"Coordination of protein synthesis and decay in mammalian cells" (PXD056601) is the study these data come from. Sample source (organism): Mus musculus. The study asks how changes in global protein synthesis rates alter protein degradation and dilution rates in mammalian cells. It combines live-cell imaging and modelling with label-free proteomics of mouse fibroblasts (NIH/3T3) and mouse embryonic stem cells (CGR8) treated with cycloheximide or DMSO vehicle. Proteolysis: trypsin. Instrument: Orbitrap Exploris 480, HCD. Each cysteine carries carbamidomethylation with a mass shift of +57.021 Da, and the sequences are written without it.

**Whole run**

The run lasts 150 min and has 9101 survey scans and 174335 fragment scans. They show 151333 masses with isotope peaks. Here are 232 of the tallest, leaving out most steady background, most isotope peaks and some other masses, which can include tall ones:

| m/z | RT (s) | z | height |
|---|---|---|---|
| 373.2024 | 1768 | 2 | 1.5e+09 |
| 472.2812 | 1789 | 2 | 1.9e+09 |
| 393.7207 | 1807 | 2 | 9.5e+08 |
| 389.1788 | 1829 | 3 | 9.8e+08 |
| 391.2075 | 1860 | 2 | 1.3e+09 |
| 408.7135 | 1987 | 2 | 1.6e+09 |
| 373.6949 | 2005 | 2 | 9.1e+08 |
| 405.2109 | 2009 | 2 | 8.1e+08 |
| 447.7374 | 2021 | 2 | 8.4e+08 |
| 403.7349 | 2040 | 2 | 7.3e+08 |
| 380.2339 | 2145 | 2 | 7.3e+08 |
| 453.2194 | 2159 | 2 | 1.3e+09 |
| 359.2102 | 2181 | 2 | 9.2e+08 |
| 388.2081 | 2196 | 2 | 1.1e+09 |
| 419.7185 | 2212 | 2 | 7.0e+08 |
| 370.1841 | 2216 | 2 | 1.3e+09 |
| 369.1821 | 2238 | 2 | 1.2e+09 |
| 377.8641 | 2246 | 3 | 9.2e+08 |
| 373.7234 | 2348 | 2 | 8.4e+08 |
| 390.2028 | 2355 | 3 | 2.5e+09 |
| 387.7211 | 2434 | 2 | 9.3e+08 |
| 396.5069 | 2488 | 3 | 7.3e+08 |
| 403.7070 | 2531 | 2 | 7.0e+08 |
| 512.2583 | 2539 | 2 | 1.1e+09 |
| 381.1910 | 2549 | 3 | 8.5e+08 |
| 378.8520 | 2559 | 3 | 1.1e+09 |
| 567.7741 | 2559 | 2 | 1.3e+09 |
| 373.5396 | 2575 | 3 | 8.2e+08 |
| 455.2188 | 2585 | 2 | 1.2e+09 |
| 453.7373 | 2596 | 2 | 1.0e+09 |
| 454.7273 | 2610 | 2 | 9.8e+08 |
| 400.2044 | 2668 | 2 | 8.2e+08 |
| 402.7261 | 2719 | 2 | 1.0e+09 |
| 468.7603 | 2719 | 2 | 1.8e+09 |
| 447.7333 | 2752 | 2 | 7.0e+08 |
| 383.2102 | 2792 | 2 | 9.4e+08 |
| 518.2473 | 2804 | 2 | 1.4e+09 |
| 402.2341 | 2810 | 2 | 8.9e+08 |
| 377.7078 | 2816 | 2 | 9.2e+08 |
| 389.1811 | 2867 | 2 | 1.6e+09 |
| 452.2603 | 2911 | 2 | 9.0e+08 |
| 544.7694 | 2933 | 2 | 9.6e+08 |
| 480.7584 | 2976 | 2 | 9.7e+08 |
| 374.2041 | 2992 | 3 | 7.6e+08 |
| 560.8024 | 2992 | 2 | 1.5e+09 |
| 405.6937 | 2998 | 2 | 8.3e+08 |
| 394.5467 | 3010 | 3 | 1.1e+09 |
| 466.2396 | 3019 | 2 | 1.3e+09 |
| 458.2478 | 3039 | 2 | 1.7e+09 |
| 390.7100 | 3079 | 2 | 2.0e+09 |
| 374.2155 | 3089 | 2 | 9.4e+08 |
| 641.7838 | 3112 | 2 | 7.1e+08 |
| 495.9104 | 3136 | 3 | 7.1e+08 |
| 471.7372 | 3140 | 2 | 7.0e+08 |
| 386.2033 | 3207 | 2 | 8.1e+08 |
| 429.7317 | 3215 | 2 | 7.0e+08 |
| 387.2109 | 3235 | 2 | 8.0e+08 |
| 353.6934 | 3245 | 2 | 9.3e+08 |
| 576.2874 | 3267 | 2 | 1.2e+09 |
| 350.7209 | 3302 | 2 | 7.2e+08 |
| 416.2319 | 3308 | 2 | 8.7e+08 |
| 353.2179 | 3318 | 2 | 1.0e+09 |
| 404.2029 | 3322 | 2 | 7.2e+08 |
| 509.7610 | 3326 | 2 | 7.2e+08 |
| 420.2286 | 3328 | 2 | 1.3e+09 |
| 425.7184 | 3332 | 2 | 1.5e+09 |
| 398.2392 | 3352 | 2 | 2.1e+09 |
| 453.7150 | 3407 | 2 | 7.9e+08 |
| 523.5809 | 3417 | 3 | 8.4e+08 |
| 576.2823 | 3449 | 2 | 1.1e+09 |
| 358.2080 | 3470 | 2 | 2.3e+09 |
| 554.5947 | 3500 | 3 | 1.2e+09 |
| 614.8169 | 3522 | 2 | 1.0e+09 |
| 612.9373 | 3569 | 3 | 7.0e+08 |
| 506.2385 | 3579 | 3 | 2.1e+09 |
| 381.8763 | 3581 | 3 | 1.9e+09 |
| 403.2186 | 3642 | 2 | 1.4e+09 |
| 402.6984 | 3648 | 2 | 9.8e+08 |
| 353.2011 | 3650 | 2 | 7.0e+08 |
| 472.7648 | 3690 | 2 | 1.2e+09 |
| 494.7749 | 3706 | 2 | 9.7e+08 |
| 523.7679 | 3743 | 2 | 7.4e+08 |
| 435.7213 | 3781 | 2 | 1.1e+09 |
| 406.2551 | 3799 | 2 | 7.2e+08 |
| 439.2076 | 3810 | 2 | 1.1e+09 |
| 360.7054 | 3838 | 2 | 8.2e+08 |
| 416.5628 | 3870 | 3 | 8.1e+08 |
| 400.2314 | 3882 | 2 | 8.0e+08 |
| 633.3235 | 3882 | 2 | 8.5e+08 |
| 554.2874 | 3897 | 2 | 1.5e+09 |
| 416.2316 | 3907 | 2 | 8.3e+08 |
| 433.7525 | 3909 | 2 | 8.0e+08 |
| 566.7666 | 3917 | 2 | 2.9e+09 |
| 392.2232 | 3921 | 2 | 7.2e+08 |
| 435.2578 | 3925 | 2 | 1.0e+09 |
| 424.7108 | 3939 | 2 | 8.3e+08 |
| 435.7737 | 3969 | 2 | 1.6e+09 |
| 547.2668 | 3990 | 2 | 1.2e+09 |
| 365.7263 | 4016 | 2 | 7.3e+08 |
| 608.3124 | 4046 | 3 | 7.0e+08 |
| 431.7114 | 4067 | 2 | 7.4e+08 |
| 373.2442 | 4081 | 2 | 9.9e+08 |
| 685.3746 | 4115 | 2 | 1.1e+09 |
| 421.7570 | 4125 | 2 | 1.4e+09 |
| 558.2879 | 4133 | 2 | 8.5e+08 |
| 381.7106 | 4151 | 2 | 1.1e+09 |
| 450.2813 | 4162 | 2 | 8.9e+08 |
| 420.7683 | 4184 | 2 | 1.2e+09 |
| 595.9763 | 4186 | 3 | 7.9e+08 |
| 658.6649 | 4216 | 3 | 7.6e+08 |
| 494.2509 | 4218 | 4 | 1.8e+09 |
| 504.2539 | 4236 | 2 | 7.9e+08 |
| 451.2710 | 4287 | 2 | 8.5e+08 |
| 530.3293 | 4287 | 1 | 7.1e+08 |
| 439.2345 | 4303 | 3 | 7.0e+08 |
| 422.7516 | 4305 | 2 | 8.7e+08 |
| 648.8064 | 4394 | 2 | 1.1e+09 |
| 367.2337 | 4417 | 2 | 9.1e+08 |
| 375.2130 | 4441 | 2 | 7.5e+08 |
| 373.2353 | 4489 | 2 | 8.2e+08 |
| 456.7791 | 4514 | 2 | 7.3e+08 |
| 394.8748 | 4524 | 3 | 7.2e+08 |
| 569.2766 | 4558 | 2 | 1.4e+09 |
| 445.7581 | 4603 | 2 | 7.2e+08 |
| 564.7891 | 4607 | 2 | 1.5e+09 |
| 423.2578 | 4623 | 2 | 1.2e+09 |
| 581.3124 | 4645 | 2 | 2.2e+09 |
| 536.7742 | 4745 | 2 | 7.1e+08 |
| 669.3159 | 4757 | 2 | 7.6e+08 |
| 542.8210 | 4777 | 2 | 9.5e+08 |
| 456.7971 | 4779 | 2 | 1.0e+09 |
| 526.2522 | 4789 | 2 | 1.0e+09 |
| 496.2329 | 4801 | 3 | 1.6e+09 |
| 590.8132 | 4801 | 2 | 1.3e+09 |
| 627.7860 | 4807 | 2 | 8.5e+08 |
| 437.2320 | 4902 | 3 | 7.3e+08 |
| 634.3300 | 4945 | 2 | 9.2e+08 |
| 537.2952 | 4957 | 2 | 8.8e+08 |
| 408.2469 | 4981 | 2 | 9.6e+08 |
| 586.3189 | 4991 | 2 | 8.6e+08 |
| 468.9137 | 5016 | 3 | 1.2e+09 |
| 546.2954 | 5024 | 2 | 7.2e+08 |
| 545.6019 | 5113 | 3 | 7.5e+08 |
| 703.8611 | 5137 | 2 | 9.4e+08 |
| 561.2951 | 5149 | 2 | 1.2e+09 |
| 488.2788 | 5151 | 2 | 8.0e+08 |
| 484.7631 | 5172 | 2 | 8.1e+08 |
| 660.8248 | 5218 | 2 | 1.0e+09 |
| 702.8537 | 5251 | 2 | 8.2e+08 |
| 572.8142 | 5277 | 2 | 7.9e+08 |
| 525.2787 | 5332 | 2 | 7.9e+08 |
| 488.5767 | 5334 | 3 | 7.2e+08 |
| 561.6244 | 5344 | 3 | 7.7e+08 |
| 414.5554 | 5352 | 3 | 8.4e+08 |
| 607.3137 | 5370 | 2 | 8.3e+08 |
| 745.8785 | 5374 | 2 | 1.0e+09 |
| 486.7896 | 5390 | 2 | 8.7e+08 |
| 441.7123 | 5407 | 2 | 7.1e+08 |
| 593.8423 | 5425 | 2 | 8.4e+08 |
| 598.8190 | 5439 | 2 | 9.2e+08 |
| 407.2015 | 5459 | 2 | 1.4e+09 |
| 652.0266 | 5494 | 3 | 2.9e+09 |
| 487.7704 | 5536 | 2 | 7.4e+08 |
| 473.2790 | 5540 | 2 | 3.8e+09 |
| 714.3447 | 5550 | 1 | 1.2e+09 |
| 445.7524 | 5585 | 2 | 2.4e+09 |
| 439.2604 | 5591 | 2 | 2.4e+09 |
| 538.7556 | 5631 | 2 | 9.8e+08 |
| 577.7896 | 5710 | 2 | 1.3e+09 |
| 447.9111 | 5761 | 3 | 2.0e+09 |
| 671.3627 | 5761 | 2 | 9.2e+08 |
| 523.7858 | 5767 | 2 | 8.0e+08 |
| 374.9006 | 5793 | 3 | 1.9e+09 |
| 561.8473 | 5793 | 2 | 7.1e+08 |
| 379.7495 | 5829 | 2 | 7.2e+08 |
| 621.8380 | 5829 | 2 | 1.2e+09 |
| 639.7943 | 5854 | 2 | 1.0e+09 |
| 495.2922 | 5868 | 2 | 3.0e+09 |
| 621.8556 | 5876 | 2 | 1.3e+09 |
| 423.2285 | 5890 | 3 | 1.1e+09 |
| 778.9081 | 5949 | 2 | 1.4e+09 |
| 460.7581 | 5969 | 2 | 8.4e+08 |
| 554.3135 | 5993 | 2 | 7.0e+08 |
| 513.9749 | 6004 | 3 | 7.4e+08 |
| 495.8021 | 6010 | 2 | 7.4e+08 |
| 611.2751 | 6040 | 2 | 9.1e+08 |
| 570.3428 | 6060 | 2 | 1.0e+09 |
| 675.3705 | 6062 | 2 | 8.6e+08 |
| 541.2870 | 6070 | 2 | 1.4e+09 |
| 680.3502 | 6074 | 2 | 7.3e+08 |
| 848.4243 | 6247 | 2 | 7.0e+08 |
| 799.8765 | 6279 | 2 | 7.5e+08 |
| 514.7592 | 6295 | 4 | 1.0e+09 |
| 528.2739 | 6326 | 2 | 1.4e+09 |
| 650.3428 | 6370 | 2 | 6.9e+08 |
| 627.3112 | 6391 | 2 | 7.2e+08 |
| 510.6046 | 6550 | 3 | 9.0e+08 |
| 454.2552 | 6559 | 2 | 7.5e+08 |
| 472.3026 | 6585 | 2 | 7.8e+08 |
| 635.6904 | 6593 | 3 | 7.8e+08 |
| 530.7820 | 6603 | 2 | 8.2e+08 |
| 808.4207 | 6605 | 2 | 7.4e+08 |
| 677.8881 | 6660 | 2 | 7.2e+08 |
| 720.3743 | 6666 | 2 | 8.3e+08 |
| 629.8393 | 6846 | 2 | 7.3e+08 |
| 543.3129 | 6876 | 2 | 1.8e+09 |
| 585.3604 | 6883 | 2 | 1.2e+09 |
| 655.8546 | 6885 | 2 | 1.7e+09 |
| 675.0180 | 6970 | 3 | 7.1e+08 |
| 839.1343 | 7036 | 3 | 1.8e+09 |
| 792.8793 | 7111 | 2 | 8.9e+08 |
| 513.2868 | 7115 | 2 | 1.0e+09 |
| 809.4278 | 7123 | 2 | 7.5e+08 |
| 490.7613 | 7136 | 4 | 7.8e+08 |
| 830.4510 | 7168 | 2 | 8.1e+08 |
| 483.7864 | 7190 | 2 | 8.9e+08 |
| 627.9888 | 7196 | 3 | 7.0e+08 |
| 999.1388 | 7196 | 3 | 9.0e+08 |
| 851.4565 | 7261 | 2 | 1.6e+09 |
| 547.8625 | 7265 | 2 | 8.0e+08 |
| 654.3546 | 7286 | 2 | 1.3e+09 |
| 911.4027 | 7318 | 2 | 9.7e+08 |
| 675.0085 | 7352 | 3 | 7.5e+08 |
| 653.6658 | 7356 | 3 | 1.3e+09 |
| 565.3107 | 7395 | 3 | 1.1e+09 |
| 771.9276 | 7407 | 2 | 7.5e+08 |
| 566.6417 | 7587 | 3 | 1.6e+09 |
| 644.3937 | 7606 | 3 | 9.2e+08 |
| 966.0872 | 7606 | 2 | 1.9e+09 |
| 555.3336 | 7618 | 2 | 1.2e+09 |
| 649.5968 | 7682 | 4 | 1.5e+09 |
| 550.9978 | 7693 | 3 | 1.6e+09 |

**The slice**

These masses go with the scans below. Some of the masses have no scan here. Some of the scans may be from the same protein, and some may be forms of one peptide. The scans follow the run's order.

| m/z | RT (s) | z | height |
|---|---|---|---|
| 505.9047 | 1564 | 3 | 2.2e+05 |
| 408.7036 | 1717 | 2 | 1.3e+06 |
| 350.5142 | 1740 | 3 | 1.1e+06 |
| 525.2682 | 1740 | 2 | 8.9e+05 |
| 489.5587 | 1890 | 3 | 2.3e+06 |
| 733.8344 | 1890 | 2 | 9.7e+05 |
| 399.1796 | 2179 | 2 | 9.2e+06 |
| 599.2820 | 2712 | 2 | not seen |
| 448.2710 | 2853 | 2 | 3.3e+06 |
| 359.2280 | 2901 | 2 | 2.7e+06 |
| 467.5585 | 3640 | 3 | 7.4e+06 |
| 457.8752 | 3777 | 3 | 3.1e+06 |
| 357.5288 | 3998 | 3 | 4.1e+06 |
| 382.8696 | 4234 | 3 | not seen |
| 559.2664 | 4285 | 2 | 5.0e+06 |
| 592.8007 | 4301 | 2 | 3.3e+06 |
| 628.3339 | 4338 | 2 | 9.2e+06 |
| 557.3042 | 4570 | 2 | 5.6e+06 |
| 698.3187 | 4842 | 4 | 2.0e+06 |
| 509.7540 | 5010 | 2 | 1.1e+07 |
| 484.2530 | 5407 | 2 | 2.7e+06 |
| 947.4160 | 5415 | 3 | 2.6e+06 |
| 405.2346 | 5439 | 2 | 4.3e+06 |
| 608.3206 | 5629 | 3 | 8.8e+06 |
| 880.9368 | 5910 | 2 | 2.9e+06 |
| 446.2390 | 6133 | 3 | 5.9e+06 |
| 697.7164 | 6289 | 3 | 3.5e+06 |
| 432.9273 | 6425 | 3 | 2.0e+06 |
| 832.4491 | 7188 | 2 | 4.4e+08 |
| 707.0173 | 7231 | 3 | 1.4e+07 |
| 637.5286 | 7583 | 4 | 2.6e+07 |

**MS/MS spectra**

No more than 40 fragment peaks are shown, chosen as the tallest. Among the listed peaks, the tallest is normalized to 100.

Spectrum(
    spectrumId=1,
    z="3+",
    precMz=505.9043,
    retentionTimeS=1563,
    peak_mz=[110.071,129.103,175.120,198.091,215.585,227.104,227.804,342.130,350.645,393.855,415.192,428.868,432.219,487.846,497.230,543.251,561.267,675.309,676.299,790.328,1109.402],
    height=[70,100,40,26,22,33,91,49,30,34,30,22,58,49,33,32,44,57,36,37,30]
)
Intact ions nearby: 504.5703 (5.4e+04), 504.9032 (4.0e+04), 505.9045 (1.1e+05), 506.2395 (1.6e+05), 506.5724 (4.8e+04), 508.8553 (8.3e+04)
ID: KKPEDQDNEQER
Conf.: firm, 98%
Source protein: RNA polymerase II subunit A C-terminal domain phosphatase (Ctdp1, Q7TSG2)
Assignments: 129.103 b2 2+ | 175.120 y1 | 227.104 PE internal | 342.130 PED internal | 415.192 y3-NH3 | 432.219 y3 | 543.251 y4-H2O | 561.267 y4 | 675.309 y5 | 790.328 y6

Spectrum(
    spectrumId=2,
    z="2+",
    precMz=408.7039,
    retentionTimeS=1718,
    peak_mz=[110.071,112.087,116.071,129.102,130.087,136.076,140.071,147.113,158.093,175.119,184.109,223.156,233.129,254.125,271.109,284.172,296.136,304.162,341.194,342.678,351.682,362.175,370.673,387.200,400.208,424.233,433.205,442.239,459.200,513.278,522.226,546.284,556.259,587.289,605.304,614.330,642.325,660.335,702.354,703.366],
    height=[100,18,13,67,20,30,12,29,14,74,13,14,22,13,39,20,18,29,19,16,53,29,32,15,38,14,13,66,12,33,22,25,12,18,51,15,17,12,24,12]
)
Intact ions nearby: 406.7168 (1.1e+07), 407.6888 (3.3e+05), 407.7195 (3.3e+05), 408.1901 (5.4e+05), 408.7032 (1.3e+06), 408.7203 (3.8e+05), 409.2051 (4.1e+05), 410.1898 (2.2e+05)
ID: NPYTGHK
Conf.: firm, 98%
Source protein: Mitogen-activated protein kinase kinase kinase kinase 5 (Map4k5, Q8BPM2) (or a close relative)
Assignments: 110.071 H immonium | 129.102 y1-H2O | 130.087 y1-NH3 | 136.076 Y immonium | 147.113 y1 | 184.109 a2 | 284.172 y2 | 296.136 TGH internal | 341.194 y3 | 342.678 y6-H2O 2+ | 351.682 y6 2+ | 424.233 y4-H2O | 442.239 y4 | 459.200 YTGH internal | 587.289 y5-H2O | 605.304 y5 | 702.354 y6

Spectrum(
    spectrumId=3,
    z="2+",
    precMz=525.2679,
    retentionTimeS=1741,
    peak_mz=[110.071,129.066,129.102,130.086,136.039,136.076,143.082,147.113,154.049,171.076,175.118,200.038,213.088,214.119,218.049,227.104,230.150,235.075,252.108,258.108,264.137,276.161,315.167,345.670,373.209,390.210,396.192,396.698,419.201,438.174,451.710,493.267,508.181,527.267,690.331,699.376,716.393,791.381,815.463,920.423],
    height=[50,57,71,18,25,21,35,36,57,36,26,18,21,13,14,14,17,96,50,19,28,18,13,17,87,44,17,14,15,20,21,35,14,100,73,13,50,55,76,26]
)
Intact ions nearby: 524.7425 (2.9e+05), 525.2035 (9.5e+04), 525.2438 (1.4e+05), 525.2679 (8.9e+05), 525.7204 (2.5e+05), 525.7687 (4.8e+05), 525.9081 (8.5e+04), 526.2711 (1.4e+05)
ID: SM(+15.99)VNTKPEK
Conf.: firm, 99%
Source protein: Hsp90 co-chaperone Cdc37 (Cdc37, Q61081)
Assignments: 129.102 y1-H2O | 130.086 y1-NH3 | 147.113 y1 | 171.076 b2-CH4SO | 235.075 b2 | 315.167 VNT internal | 373.209 y3 | 493.267 precursor-CH4SO 2+ | 716.393 y6 | 815.463 y7
Apparently also in the isolation window: GAETYHNTR [z=2] - 129.066 b2 | 175.118 y1 | 258.108 b3 | 390.210 y3 | 527.267 y4 | 690.331 y5 | 791.381 y6 | 920.423 y7

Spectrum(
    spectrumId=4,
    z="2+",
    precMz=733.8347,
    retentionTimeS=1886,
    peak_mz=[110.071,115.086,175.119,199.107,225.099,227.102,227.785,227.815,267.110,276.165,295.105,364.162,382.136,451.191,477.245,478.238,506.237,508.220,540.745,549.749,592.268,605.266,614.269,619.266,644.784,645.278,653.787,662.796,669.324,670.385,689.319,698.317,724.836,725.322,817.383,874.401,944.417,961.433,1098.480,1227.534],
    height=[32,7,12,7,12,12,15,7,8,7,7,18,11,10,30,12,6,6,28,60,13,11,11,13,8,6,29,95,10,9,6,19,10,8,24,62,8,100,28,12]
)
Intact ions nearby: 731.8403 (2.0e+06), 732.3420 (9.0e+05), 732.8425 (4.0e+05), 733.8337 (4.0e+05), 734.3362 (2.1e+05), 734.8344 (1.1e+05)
ID: AAPEHSGPQDTSGGR
Conf.: firm, 99%
Source protein: RNA polymerase II subunit A C-terminal domain phosphatase (Ctdp1, Q7TSG2)
Assignments: 110.071 H immonium | 115.086 a2 | 175.119 y1 | 199.107 PE-CO internal | 225.099 HS internal | 227.102 PE internal | 267.110 EH internal | 364.162 PEH internal | 451.191 PEHS internal | 477.245 y5 | 478.238 a5 | 506.237 b5 | 540.745 y11-H2O 2+ | 549.749 y11 2+ | 592.268 y6 | 605.266 y12-H2O 2+ | 614.269 y12 2+ | 653.787 y13-H2O 2+ | 662.796 y13 2+ | 689.319 y14-H2O 2+ | 698.317 y14 2+ | 724.836 precursor-H2O 2+ | 725.322 precursor-NH3 2+ | 817.383 y8 | 874.401 y9 | 944.417 y10-NH3 | 961.433 y10 | 1098.480 y11 | 1227.534 y12

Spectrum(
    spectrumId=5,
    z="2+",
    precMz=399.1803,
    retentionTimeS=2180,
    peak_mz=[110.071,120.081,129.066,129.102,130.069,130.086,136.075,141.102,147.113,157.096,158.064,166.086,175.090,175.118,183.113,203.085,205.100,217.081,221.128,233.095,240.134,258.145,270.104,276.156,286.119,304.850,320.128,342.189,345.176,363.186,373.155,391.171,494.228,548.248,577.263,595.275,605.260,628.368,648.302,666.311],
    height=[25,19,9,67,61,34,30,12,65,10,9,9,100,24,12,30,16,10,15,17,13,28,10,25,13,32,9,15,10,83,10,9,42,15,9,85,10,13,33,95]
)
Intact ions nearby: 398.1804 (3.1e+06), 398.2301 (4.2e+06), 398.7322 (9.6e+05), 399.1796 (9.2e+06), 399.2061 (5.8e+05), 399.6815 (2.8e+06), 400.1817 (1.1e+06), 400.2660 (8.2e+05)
ID: MATMSEK
Conf.: firm, 99%
Source protein: p21-activated protein kinase-interacting protein 1 (Pak1ip1, Q9DCE5)
Assignments: 129.102 y1-H2O | 130.086 y1-NH3 | 147.113 y1 | 175.090 a2 | 203.085 b2 | 205.100 TM-CO internal | 217.081 SE internal | 233.095 TM internal | 258.145 y2-H2O | 276.156 y2 | 286.119 b3-H2O | 320.128 TMS internal | 345.176 y3-H2O | 363.186 y3 | 494.228 y4 | 577.263 y5-H2O | 595.275 y5 | 648.302 y6-H2O | 666.311 y6

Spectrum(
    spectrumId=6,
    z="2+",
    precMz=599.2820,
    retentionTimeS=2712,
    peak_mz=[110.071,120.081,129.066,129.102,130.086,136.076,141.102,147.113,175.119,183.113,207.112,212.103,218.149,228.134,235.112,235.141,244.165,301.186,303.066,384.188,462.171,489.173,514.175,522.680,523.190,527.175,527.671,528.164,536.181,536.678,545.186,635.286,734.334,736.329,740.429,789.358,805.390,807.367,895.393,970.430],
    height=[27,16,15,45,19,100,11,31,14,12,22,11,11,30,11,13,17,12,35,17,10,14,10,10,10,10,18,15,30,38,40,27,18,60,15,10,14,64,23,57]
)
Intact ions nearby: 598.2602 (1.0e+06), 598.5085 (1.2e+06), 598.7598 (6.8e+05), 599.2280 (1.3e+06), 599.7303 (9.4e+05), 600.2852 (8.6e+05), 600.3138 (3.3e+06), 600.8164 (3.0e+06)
ID: AGVYATCQEAK
Conf.: firm, 99%
Source protein: E3 ubiquitin-protein ligase UBR1 (Ubr1, O70481)
Assignments: 129.066 b2 | 129.102 y1-H2O | 130.086 y1-NH3 | 136.076 Y immonium | 147.113 y1 | 218.149 y2 | 228.134 b3 | 489.173 CQEA internal | 635.286 y5 | 736.329 y6 | 789.358 y7-H2O | 807.367 y7 | 970.430 y8

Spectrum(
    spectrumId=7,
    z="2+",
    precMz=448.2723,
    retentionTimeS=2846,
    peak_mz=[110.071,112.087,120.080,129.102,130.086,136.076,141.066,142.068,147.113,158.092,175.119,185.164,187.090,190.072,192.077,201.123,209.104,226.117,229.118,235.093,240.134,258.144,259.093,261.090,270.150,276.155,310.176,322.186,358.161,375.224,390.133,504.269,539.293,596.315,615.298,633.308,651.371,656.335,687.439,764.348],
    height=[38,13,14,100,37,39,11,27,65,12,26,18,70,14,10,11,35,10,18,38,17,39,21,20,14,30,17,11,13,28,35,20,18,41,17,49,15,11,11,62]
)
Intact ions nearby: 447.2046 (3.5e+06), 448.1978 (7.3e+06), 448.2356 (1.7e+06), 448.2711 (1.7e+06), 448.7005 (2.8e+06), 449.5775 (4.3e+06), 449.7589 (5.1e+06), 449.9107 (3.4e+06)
ID: AHILSVQK
Conf.: good, 90%
Source protein: Type II inositol 1,4,5-trisphosphate 5-phosphatase (Inpp5b, Q8K337)
Assignments: 110.071 H immonium | 129.102 y1-H2O | 130.086 y1-NH3 | 147.113 y1 | 209.104 b2 | 258.144 y2-NH3 | 322.186 b3 | 375.224 b7 2+ | 687.439 y6

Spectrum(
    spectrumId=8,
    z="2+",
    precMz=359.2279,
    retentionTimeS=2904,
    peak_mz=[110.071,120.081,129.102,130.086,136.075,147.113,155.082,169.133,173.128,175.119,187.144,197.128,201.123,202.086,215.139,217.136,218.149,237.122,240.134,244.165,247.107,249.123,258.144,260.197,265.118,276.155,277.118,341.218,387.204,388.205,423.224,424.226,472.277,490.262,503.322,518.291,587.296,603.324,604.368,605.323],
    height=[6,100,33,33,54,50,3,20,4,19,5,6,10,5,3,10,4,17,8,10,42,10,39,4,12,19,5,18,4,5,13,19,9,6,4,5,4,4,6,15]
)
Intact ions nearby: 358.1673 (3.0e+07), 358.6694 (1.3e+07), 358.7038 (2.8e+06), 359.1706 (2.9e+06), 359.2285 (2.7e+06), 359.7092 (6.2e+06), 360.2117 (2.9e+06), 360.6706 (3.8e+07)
ID: ITATIAK
Conf.: fair, 65%
Source protein: Mitogen-activated protein kinase kinase kinase kinase 5 (Map4k5, Q8BPM2) (or a close relative), if the peptide is right
Assignments: 129.102 y1-H2O | 130.086 y1-NH3 | 147.113 y1 | 187.144 a2 | 197.128 b2-H2O | 201.123 y2-NH3 | 215.139 b2 | 218.149 y2 | 503.322 y5 | 604.368 y6

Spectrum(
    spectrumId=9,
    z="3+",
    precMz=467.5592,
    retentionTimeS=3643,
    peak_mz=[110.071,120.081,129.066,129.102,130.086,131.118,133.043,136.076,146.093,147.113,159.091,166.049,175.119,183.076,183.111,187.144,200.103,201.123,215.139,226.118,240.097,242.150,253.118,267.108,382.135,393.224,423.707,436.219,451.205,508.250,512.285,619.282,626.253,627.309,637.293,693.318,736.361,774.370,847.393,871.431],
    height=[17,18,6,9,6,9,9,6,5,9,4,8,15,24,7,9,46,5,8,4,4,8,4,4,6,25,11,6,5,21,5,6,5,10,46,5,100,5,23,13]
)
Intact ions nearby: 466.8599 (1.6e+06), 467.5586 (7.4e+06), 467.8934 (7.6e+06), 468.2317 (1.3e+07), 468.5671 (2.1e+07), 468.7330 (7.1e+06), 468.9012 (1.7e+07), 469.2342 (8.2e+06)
ID: unknown

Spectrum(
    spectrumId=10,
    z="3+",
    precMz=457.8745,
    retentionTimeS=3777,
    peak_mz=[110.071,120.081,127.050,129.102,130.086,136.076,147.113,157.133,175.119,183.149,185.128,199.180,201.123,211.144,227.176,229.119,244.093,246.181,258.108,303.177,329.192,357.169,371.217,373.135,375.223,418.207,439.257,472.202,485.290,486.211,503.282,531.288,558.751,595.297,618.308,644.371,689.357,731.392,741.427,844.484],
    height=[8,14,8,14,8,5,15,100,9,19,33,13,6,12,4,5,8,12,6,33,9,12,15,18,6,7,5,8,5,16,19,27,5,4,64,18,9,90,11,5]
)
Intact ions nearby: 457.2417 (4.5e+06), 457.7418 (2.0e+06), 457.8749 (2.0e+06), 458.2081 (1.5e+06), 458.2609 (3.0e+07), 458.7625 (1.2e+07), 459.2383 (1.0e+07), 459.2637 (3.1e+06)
ID: TGPFCVDHEPGR
Conf.: good, 90%
Source protein: E3 ubiquitin-protein ligase UBR1 (Ubr1, O70481)
Assignments: 110.071 H immonium | 120.081 F immonium | 175.119 y1 | 329.192 y3 | 558.751 y9 2+ | 595.297 y5
Apparently also in the isolation window: ALIDQEVK [z=2] - 147.113 y1 | 185.128 b2 | 246.181 y2 | 375.223 y3 | 503.282 y4 | 618.308 y5 | 731.392 y6

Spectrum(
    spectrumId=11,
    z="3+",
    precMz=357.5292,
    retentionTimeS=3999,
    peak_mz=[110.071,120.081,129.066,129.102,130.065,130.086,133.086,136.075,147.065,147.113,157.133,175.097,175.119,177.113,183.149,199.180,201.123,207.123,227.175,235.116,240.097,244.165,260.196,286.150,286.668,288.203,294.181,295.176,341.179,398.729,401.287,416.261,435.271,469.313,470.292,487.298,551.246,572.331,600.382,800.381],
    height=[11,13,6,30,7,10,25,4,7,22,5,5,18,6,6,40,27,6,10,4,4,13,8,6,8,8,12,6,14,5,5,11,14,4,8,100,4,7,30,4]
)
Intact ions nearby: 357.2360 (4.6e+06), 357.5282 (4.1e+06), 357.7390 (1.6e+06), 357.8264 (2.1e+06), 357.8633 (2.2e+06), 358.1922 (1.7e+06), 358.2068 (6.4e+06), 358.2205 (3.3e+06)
ID: EQQLHFIR
Conf.: firm, 99%
Source protein: Choline/ethanolamine kinase (Chkb, O55229)
Assignments: 110.071 H immonium | 120.081 F immonium | 175.119 y1 | 240.097 b2-H2O | 286.668 y4 2+ | 288.203 y2 | 398.729 y6-NH3 2+ | 435.271 y3 | 572.331 y4

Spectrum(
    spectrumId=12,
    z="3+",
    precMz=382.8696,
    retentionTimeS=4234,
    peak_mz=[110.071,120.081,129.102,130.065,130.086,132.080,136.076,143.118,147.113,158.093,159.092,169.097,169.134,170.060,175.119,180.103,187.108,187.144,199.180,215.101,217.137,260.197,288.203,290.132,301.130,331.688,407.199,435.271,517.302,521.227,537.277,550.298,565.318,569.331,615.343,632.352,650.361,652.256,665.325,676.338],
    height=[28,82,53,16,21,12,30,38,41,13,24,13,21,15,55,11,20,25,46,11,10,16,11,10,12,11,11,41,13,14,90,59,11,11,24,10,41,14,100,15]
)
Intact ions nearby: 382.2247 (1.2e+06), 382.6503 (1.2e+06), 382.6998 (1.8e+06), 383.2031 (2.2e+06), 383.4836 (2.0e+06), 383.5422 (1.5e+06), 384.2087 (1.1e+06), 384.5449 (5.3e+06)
ID: MWTLPQDKK
Conf.: good, 90%
Source protein: p21-activated protein kinase-interacting protein 1 (Pak1ip1, Q9DCE5)
Assignments: 129.102 y1-H2O | 130.086 y1-NH3 | 147.113 y1 | 159.092 W immonium | 187.108 y3-NH3 2+ | 290.132 a2 | 615.343 y5

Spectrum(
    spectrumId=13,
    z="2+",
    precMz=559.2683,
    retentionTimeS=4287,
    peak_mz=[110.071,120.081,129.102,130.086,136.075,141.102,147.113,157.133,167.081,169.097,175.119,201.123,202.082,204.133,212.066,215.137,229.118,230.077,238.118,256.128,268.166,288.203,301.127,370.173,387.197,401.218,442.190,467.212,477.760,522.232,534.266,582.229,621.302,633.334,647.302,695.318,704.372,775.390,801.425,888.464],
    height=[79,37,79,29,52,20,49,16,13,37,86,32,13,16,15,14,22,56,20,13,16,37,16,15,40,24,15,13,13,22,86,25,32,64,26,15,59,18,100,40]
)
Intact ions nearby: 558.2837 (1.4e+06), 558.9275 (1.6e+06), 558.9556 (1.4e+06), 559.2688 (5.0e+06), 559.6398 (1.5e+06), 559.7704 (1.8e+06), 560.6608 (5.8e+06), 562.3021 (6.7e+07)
ID: DNSPAVFPDR
Conf.: firm, 99%
Source protein: RNA polymerase II subunit A C-terminal domain phosphatase (Ctdp1, Q7TSG2)
Assignments: 120.081 F immonium | 141.102 PA-CO internal | 169.097 PA internal | 175.119 y1 | 202.082 a2 | 212.066 b2-H2O | 230.077 b2 | 238.118 SPA-H2O internal | 256.128 SPA internal | 268.166 PAV internal | 370.173 y3-NH3 | 387.197 y3 | 401.218 y7 2+ | 534.266 y4 | 633.334 y5 | 704.372 y6 | 801.425 y7 | 888.464 y8

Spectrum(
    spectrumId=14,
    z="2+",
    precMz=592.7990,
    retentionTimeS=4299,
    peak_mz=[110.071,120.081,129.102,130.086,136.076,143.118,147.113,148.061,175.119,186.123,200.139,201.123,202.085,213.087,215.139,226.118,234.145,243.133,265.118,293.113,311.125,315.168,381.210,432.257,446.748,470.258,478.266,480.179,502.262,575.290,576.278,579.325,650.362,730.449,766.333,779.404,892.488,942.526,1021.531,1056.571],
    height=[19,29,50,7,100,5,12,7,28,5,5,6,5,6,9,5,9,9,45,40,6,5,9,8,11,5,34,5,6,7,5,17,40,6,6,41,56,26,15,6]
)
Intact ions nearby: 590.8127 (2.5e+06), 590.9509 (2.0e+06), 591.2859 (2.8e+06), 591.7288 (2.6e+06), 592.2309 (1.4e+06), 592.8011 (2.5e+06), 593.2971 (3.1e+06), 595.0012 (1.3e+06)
ID: YELEAFKER
Conf.: firm, 99%
Source protein: Hsp90 co-chaperone Cdc37 (Cdc37, Q61081)
Assignments: 120.081 F immonium | 136.076 Y immonium | 175.119 y1 | 215.139 EL-CO internal | 243.133 EL internal | 265.118 a2 | 293.113 b2 | 432.257 y3 | 446.748 y7 2+ | 502.262 y8-H2O 2+ | 579.325 y4 | 650.362 y5 | 779.404 y6 | 892.488 y7 | 1021.531 y8

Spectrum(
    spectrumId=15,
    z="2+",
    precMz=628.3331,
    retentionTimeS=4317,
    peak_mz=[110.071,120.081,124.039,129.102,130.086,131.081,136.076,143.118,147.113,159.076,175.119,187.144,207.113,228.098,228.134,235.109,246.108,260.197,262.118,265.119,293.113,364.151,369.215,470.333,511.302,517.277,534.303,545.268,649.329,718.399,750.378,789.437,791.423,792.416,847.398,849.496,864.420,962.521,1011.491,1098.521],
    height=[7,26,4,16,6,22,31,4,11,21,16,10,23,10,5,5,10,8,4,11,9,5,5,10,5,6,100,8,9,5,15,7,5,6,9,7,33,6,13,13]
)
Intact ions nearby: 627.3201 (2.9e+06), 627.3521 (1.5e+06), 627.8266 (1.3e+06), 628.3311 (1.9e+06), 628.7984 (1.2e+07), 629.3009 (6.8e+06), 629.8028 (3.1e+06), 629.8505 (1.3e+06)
ID: AVGAVVVDPASDR
Conf.: fair, 75%
Source protein: Probable inactive tRNA-specific adenosine deaminase-like protein 3 (Adat3, Q6PAT0), if the peptide is right
Assignments: 143.118 a2 | 175.119 y1 | 228.134 b3 | 545.268 y5 | 1011.491 y10-NH3
Apparently also in the isolation window: SASFNTDPYVR [z=2] - 159.076 b2 | 246.108 b3 | 534.303 y4 | 649.329 y5 | 750.378 y6 | 864.420 y7 | 1098.521 y9

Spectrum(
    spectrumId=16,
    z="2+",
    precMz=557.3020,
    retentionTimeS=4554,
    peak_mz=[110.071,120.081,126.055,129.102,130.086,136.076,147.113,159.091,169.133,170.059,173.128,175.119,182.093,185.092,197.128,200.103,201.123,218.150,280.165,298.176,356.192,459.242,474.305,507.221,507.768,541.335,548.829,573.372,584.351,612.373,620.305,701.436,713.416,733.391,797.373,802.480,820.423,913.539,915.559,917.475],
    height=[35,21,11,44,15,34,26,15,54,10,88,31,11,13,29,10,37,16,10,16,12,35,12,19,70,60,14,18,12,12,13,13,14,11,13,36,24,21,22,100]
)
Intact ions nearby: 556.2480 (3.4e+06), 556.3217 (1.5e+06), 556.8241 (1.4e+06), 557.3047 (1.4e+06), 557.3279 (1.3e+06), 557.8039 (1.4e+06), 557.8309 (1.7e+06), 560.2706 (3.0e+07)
ID: VPPSLLCEAK
Conf.: firm, 99%
Source protein: p21-activated protein kinase-interacting protein 1 (Pak1ip1, Q9DCE5)
Assignments: 129.102 y1-H2O | 130.086 y1-NH3 | 147.113 y1 | 169.133 a2 | 185.092 PS internal | 197.128 b2 | 201.123 y2-NH3 | 218.150 y2 | 280.165 PSL-H2O internal | 298.176 PSL internal | 459.242 y8 2+ | 507.221 y4 | 507.768 y9 2+ | 620.305 y5 | 733.391 y6 | 820.423 y7 | 917.475 y8
Apparently also in the isolation window: QAITQVVISR [z=2] - 175.119 y1 | 200.103 b2 | 474.305 y4 | 573.372 y5 | 802.480 y7 | 915.559 y8

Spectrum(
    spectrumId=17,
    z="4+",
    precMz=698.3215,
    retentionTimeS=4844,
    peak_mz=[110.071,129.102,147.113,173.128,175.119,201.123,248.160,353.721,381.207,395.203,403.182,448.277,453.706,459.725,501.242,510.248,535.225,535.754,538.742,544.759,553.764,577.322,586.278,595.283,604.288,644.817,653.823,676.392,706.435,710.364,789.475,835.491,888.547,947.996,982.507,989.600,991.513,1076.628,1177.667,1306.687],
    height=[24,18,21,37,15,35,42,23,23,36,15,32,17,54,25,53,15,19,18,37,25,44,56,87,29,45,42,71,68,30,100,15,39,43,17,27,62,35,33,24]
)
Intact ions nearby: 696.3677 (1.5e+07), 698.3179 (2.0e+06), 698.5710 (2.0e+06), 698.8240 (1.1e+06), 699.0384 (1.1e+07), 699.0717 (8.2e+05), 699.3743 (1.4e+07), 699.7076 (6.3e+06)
ID: VSNPDNHAPYSEGDEDDLEPHAIIR
Conf.: tentative, 60%
Source protein: Mitogen-activated protein kinase kinase kinase kinase 5 (Map4k5, Q8BPM2), if the peptide is right
Assignments: 110.071 H immonium | 175.119 y1 | 353.721 y6 2+ | 706.435 y6 | 835.491 y7
Apparently also in the isolation window: LSGGHSLHETSTVLVETVTK [z=3] - 147.113 y1 | 201.123 b2 | 248.160 y2 | 448.277 y4 | 577.322 y5 | 676.392 y6 | 789.475 y7 | 1177.667 y11

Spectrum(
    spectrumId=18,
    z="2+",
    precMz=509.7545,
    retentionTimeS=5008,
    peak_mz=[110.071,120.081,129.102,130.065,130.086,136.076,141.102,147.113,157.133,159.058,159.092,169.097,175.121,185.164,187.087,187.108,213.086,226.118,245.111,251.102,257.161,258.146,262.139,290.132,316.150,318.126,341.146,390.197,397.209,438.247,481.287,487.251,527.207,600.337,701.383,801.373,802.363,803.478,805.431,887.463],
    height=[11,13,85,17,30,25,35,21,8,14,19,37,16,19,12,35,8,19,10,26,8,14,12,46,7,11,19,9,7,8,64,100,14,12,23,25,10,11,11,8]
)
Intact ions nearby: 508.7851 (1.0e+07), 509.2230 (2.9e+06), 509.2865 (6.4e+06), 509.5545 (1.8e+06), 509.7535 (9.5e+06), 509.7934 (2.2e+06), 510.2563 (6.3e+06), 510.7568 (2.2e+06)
ID: MWTLPQDK
Conf.: firm, 99%
Source protein: p21-activated protein kinase-interacting protein 1 (Pak1ip1, Q9DCE5)
Assignments: 129.102 y1-H2O | 130.086 y1-NH3 | 147.113 y1 | 159.092 W immonium | 245.111 y2-NH3 | 262.139 y2 | 290.132 a2 | 318.126 b2 | 341.146 PQD internal | 390.197 y3 | 487.251 y4 | 600.337 y5 | 701.383 y6 | 887.463 y7

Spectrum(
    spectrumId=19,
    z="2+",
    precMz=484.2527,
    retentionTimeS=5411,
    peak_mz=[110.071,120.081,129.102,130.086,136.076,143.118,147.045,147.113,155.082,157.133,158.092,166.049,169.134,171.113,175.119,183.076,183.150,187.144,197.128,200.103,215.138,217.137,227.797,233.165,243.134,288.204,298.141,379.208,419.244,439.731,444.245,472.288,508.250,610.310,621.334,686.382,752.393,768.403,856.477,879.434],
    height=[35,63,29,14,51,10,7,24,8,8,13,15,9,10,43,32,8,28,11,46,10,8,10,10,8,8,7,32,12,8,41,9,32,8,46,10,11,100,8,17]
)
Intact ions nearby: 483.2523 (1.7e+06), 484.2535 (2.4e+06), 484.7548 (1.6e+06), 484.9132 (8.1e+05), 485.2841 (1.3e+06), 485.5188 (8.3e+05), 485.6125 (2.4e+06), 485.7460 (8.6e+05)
ID: AQFLEGFR
Conf.: firm, 99%
Source protein: E3 ubiquitin-protein ligase UBR1 (Ubr1, O70481)
Assignments: 120.081 F immonium | 158.092 y1-NH3 | 175.119 y1 | 183.076 b2-NH3 | 200.103 b2 | 215.138 LE-CO internal | 243.134 LE internal | 379.208 y3 | 439.731 y7-H2O 2+ | 508.250 y4 | 621.334 y5 | 768.403 y6 | 879.434 y7-NH3

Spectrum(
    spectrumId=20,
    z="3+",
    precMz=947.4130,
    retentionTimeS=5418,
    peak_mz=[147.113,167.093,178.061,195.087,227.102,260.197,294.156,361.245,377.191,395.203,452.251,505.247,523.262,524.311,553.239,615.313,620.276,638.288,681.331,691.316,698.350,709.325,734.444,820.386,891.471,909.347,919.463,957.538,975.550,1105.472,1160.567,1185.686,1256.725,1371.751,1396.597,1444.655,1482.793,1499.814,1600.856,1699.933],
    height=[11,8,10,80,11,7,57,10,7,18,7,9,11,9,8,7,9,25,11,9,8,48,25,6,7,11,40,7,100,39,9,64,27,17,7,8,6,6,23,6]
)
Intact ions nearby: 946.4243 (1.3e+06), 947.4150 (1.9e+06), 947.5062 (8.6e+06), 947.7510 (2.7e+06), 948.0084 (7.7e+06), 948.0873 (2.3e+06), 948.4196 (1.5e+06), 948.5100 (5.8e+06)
ID: ASPASSSSGHEPTEAPELPVSCEWDGR
Conf.: tentative, 60%
Source protein: RNA polymerase II subunit A C-terminal domain phosphatase (Ctdp1, Q7TSG2), if the peptide is right
Assignments: 553.239 y9 2+ | 909.347 y7 | 1105.472 y9 | 1396.597 b15 | 1444.655 y12
Apparently also in the isolation window: GHVTQDAPIPGSPLYTIK [z=2] - 147.113 y1 | 195.087 b2 | 260.197 y2 | 294.156 b3 | 361.245 y3 | 395.203 b4 | 523.262 b5 | 638.288 b6 | 709.325 b7 | 734.444 y6 | 919.463 b9 | 975.550 y9 | 1160.567 b12 | 1185.686 y11 | 1256.725 y12 | 1371.751 y13 | 1499.814 y14 | 1600.856 y15 | 1699.933 y16

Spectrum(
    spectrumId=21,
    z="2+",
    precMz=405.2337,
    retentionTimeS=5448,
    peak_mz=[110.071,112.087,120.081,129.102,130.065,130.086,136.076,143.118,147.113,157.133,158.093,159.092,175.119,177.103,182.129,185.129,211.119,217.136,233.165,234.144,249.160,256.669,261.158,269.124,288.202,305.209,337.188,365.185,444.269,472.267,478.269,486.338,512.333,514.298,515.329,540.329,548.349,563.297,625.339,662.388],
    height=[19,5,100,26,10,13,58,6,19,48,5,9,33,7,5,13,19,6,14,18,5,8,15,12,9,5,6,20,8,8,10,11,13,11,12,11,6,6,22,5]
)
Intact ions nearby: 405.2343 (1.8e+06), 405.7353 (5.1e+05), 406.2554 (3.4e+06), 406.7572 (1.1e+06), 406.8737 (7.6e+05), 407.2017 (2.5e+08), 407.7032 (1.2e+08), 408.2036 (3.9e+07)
ID: ALFLMSK
Conf.: firm, 99%
Source protein: Mitogen-activated protein kinase kinase kinase kinase 5 (Map4k5, Q8BPM2)
Assignments: 120.081 F immonium | 129.102 y1-H2O | 130.086 y1-NH3 | 147.113 y1 | 157.133 a2 | 185.129 b2 | 233.165 LF-CO internal | 234.144 y2 | 261.158 LF internal | 365.185 y3 | 478.269 y4 | 625.339 y5

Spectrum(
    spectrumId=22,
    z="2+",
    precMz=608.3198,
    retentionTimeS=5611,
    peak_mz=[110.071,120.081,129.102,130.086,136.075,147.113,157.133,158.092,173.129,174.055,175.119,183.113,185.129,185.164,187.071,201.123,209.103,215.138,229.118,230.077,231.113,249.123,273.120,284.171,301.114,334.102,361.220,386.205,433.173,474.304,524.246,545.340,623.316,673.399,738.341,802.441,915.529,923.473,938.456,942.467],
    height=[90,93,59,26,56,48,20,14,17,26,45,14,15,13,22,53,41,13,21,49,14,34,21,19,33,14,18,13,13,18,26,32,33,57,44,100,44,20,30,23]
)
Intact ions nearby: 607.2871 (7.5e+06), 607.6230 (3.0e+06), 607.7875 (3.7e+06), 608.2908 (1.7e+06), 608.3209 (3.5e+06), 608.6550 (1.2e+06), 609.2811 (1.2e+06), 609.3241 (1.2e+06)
ID: GGDALEQALSVR
Conf.: firm, 99%
Source protein: RNA polymerase II subunit A C-terminal domain phosphatase (Ctdp1, Q7TSG2)
Assignments: 158.092 y1-NH3 | 175.119 y1 | 230.077 b3 | 273.120 a4 | 301.114 b4 | 361.220 y3 | 474.304 y4 | 545.340 y5 | 673.399 y6 | 802.441 y7 | 915.529 y8

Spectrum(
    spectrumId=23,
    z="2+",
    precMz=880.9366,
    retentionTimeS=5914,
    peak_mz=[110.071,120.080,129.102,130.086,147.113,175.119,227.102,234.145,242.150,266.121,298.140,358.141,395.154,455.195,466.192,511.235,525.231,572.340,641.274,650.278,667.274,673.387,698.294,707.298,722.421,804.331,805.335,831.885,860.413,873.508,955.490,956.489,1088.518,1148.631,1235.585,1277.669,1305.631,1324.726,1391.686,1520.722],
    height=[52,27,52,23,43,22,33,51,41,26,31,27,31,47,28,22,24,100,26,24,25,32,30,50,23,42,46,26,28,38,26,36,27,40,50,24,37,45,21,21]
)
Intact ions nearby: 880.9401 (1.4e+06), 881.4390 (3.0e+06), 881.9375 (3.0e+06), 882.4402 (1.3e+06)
ID: EGPEAEFQSLTPSQIK
Conf.: good, 90%
Source protein: Uncharacterized protein C1orf198 homolog (Q8C3W1)
Assignments: 120.080 F immonium | 129.102 y1-H2O | 130.086 y1-NH3 | 147.113 y1 | 298.140 PEA internal | 395.154 b4-H2O | 466.192 b5-H2O | 572.340 y5 | 673.387 y6 | 873.508 y8 | 1148.631 y10 | 1277.669 y11

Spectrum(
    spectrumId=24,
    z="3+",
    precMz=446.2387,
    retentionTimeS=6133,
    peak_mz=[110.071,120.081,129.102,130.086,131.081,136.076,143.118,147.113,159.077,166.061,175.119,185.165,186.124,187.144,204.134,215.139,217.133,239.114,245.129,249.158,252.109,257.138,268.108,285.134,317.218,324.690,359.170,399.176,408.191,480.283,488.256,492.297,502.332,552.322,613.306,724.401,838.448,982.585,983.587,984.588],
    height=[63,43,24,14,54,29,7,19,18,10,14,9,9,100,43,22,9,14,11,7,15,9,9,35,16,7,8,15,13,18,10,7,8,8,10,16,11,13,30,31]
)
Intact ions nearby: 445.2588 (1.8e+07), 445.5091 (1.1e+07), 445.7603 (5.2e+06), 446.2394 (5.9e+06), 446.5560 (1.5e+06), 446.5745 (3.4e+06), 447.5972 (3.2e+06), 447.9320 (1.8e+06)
ID: TLFHNPFYIGK
Conf.: firm, 99%
Source protein: Myotubularin-related protein 10 (Mtmr10, Q7TPM9)
Assignments: 110.071 H immonium | 120.081 F immonium | 129.102 y1-H2O | 130.086 y1-NH3 | 136.076 Y immonium | 147.113 y1 | 186.124 y2-H2O | 187.144 a2 | 204.134 y2 | 215.139 b2 | 217.133 PF-CO internal | 245.129 PF internal | 252.109 HN internal | 257.138 FH-CO internal | 285.134 FH internal | 317.218 y3 | 359.170 NPF internal | 399.176 FHN internal | 408.191 PFY internal | 480.283 y4 | 488.256 y8 2+ | 613.306 b5 | 724.401 y6 | 838.448 y7

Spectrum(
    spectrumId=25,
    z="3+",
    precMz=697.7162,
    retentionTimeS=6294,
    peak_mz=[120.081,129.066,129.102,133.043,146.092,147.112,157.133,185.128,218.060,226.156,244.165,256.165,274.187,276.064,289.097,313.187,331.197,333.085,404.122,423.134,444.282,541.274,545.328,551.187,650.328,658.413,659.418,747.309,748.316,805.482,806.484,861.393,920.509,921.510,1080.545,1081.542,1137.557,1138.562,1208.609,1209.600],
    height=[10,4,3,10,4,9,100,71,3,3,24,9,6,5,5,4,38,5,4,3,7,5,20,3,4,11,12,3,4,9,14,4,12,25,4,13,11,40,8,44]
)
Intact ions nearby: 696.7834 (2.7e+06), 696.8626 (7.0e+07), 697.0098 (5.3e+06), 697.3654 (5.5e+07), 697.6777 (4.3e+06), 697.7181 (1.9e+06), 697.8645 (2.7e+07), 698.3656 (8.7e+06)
ID: no confident match

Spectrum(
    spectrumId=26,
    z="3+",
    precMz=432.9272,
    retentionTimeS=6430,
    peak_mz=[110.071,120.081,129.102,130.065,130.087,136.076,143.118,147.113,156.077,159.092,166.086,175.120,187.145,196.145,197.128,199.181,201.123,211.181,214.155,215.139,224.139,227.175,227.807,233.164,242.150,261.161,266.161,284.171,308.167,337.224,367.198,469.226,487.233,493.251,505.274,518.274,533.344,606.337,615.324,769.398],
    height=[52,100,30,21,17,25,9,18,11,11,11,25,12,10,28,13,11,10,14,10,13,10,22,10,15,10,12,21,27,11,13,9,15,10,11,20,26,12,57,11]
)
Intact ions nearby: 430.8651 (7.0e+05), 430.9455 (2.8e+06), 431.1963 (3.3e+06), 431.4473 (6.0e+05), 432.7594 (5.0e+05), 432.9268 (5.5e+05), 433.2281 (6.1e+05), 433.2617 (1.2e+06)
ID: QIILTLPSFHK
Conf.: firm, 99%
Source protein: Type II inositol 1,4,5-trisphosphate 5-phosphatase (Inpp5b, Q8K337)
Assignments: 110.071 H immonium | 120.081 F immonium | 129.102 y1-H2O | 130.087 y1-NH3 | 147.113 y1 | 187.145 LT-CO internal | 197.128 LT-H2O internal | 199.181 II-CO internal | 214.155 a2 | 215.139 LT internal | 224.139 b2-H2O | 227.175 II internal | 242.150 b2 | 266.161 y2-H2O | 284.171 y2 | 308.167 y5 2+ | 337.224 b3-H2O | 518.274 y4 | 615.324 y5

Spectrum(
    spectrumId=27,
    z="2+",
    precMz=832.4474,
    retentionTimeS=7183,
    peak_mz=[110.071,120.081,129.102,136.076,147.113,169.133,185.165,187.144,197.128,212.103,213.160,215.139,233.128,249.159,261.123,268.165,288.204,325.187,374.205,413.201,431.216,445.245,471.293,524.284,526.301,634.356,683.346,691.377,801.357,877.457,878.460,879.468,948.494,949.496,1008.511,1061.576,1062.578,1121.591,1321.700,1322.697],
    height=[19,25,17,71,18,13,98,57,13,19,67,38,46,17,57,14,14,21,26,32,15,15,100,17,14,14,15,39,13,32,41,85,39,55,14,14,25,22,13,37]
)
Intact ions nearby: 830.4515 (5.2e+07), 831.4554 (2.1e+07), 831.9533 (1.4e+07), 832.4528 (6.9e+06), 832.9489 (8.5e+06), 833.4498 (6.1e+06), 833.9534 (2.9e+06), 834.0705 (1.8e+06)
ID: IVEPYIAWGYPNLK selected as M+1
Conf.: good, 90%
Source protein: Large ribosomal subunit protein uL30 (Rpl7, P14148)
Assignments: 129.102 y1-H2O | 136.076 Y immonium | 147.113 y1 | 185.165 a2 | 213.160 b2 | 325.187 PNL internal | 374.205 PYI internal | 445.245 PYIA internal | 471.293 y4 | 634.356 y5 | 691.377 y6 | 877.457 y7 | 878.460 y7 iso1 | 948.494 y8 | 949.496 y8 iso1 | 1061.576 y9 | 1062.578 y9 iso1 | 1321.700 y11 | 1322.697 y11 iso1

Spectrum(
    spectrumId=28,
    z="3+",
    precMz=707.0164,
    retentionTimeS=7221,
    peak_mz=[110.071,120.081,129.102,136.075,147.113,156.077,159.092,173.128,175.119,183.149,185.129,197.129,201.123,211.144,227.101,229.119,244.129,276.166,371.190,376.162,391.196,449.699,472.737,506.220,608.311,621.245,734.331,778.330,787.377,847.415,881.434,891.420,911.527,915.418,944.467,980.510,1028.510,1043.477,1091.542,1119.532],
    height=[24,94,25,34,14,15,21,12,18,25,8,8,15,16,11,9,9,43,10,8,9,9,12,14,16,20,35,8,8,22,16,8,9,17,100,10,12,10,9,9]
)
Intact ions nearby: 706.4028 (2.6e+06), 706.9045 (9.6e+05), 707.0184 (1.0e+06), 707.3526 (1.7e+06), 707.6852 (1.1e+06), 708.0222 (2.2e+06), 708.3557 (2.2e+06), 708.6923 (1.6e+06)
ID: WDKVEEQLFPLIDDDTR
Conf.: firm, 99%
Source protein: RNA polymerase II subunit A C-terminal domain phosphatase (Ctdp1, Q7TSG2)
Assignments: 120.081 F immonium | 159.092 W immonium | 175.119 y1 | 183.149 PL-CO internal | 201.123 VE-CO internal | 211.144 PL internal | 229.119 VE internal | 244.129 DK internal | 276.166 y2 | 371.190 EQL internal | 391.196 y3 | 449.699 b7-NH3 2+ | 472.737 y8 2+ | 506.220 y4 | 621.245 y5 | 734.331 y6 | 847.415 y7 | 915.418 b7 | 944.467 y8 | 1028.510 b8 | 1091.542 y9

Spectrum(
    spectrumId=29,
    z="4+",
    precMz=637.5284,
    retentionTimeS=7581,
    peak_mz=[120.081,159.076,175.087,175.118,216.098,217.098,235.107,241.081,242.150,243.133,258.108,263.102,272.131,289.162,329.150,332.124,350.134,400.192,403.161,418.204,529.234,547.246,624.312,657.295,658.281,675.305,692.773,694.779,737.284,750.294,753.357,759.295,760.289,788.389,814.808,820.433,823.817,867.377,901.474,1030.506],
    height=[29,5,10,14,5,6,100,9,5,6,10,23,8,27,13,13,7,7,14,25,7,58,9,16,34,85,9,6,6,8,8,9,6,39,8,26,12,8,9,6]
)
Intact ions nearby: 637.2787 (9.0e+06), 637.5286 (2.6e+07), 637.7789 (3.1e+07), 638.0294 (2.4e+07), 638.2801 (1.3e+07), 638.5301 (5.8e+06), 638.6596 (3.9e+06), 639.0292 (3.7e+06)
ID: unidentified

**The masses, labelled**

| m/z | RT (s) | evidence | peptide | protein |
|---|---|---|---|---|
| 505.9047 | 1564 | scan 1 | KKPEDQDNEQER | Ctdp1 |
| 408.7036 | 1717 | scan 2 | NPYTGHK | Map4k5 (or a close relative) |
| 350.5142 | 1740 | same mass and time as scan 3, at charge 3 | SM(+15.99)VNTKPEK | Cdc37 |
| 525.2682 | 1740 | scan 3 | SM(+15.99)VNTKPEK | Cdc37 |
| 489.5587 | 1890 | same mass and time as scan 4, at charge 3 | AAPEHSGPQDTSGGR | Ctdp1 |
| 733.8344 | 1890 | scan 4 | AAPEHSGPQDTSGGR | Ctdp1 |
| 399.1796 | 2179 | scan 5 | MATMSEK | Pak1ip1 |
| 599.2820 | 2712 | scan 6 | AGVYATCQEAK | Ubr1 |
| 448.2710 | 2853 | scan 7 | AHILSVQK | Inpp5b |
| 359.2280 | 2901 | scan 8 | ITATIAK (uncertain) | Map4k5 (or a close relative), if the peptide is right |
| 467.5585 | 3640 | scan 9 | no label | - |
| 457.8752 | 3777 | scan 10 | TGPFCVDHEPGR | Ubr1 |
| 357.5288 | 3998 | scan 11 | EQQLHFIR | Chkb |
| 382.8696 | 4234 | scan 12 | MWTLPQDKK | Pak1ip1 |
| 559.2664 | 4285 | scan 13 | DNSPAVFPDR | Ctdp1 |
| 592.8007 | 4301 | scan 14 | YELEAFKER | Cdc37 |
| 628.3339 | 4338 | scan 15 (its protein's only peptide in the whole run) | AVGAVVVDPASDR (uncertain) | Adat3, if the peptide is right (rests on one peptide) |
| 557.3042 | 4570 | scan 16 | VPPSLLCEAK | Pak1ip1 |
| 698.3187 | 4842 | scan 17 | VSNPDNHAPYSEGDEDDLEPHAIIR (uncertain) | Map4k5, if the peptide is right |
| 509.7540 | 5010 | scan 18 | MWTLPQDK | Pak1ip1 |
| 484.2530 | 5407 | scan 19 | AQFLEGFR | Ubr1 |
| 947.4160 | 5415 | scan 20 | ASPASSSSGHEPTEAPELPVSCEWDGR (uncertain) | Ctdp1, if the peptide is right |
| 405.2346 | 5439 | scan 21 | ALFLMSK | Map4k5 |
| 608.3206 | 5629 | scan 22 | GGDALEQALSVR | Ctdp1 |
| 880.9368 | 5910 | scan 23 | EGPEAEFQSLTPSQIK | Uncharacterized protein C1orf198 homolog (Q8C3W1) |
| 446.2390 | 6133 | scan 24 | TLFHNPFYIGK | Mtmr10 |
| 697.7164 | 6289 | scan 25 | no label | - |
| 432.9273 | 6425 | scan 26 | QIILTLPSFHK | Inpp5b |
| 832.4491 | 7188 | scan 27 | IVEPYIAWGYPNLK selected as M+1 | Rpl7 |
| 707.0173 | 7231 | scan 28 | WDKVEEQLFPLIDDDTR | Ctdp1 |
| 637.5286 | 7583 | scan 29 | no label | - |

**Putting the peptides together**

- Scans 1, 4, 13, 22 and 28: 5 peptides of RNA polymerase II subunit A C-terminal domain phosphatase (Ctdp1, Q7TSG2). These scans cover residues 350-361, 484-498, 708-724, 728-737 and 868-879 of its 960 residues. Scan 20 may belong here too.
- Scans 2 and 21: 2 peptides of Mitogen-activated protein kinase kinase kinase kinase 5 (Map4k5, Q8BPM2). These scans cover residues 226-232 and 631-637 of its 847 residues. 1 of the peptides could also come from a close relative. Scans 8 and 17 may belong here too.
- Scans 3 and 14: 2 peptides of Hsp90 co-chaperone Cdc37 (Cdc37, Q61081). These scans cover residues 128-136 and 255-263 of its 379 residues.
- Scans 5, 12, 16 and 18: 4 peptides of p21-activated protein kinase-interacting protein 1 (Pak1ip1, Q9DCE5). These scans cover residues 273-291 and 370-376 of its 382 residues.
- Scans 6, 10 and 19: 3 peptides of E3 ubiquitin-protein ligase UBR1 (Ubr1, O70481). These scans cover residues 159-170, 273-283 and 496-503 of its 1757 residues.
- Scans 7 and 26: 2 peptides of Type II inositol 1,4,5-trisphosphate 5-phosphatase (Inpp5b, Q8K337). These scans cover residues 313-320 and 918-928 of its 993 residues.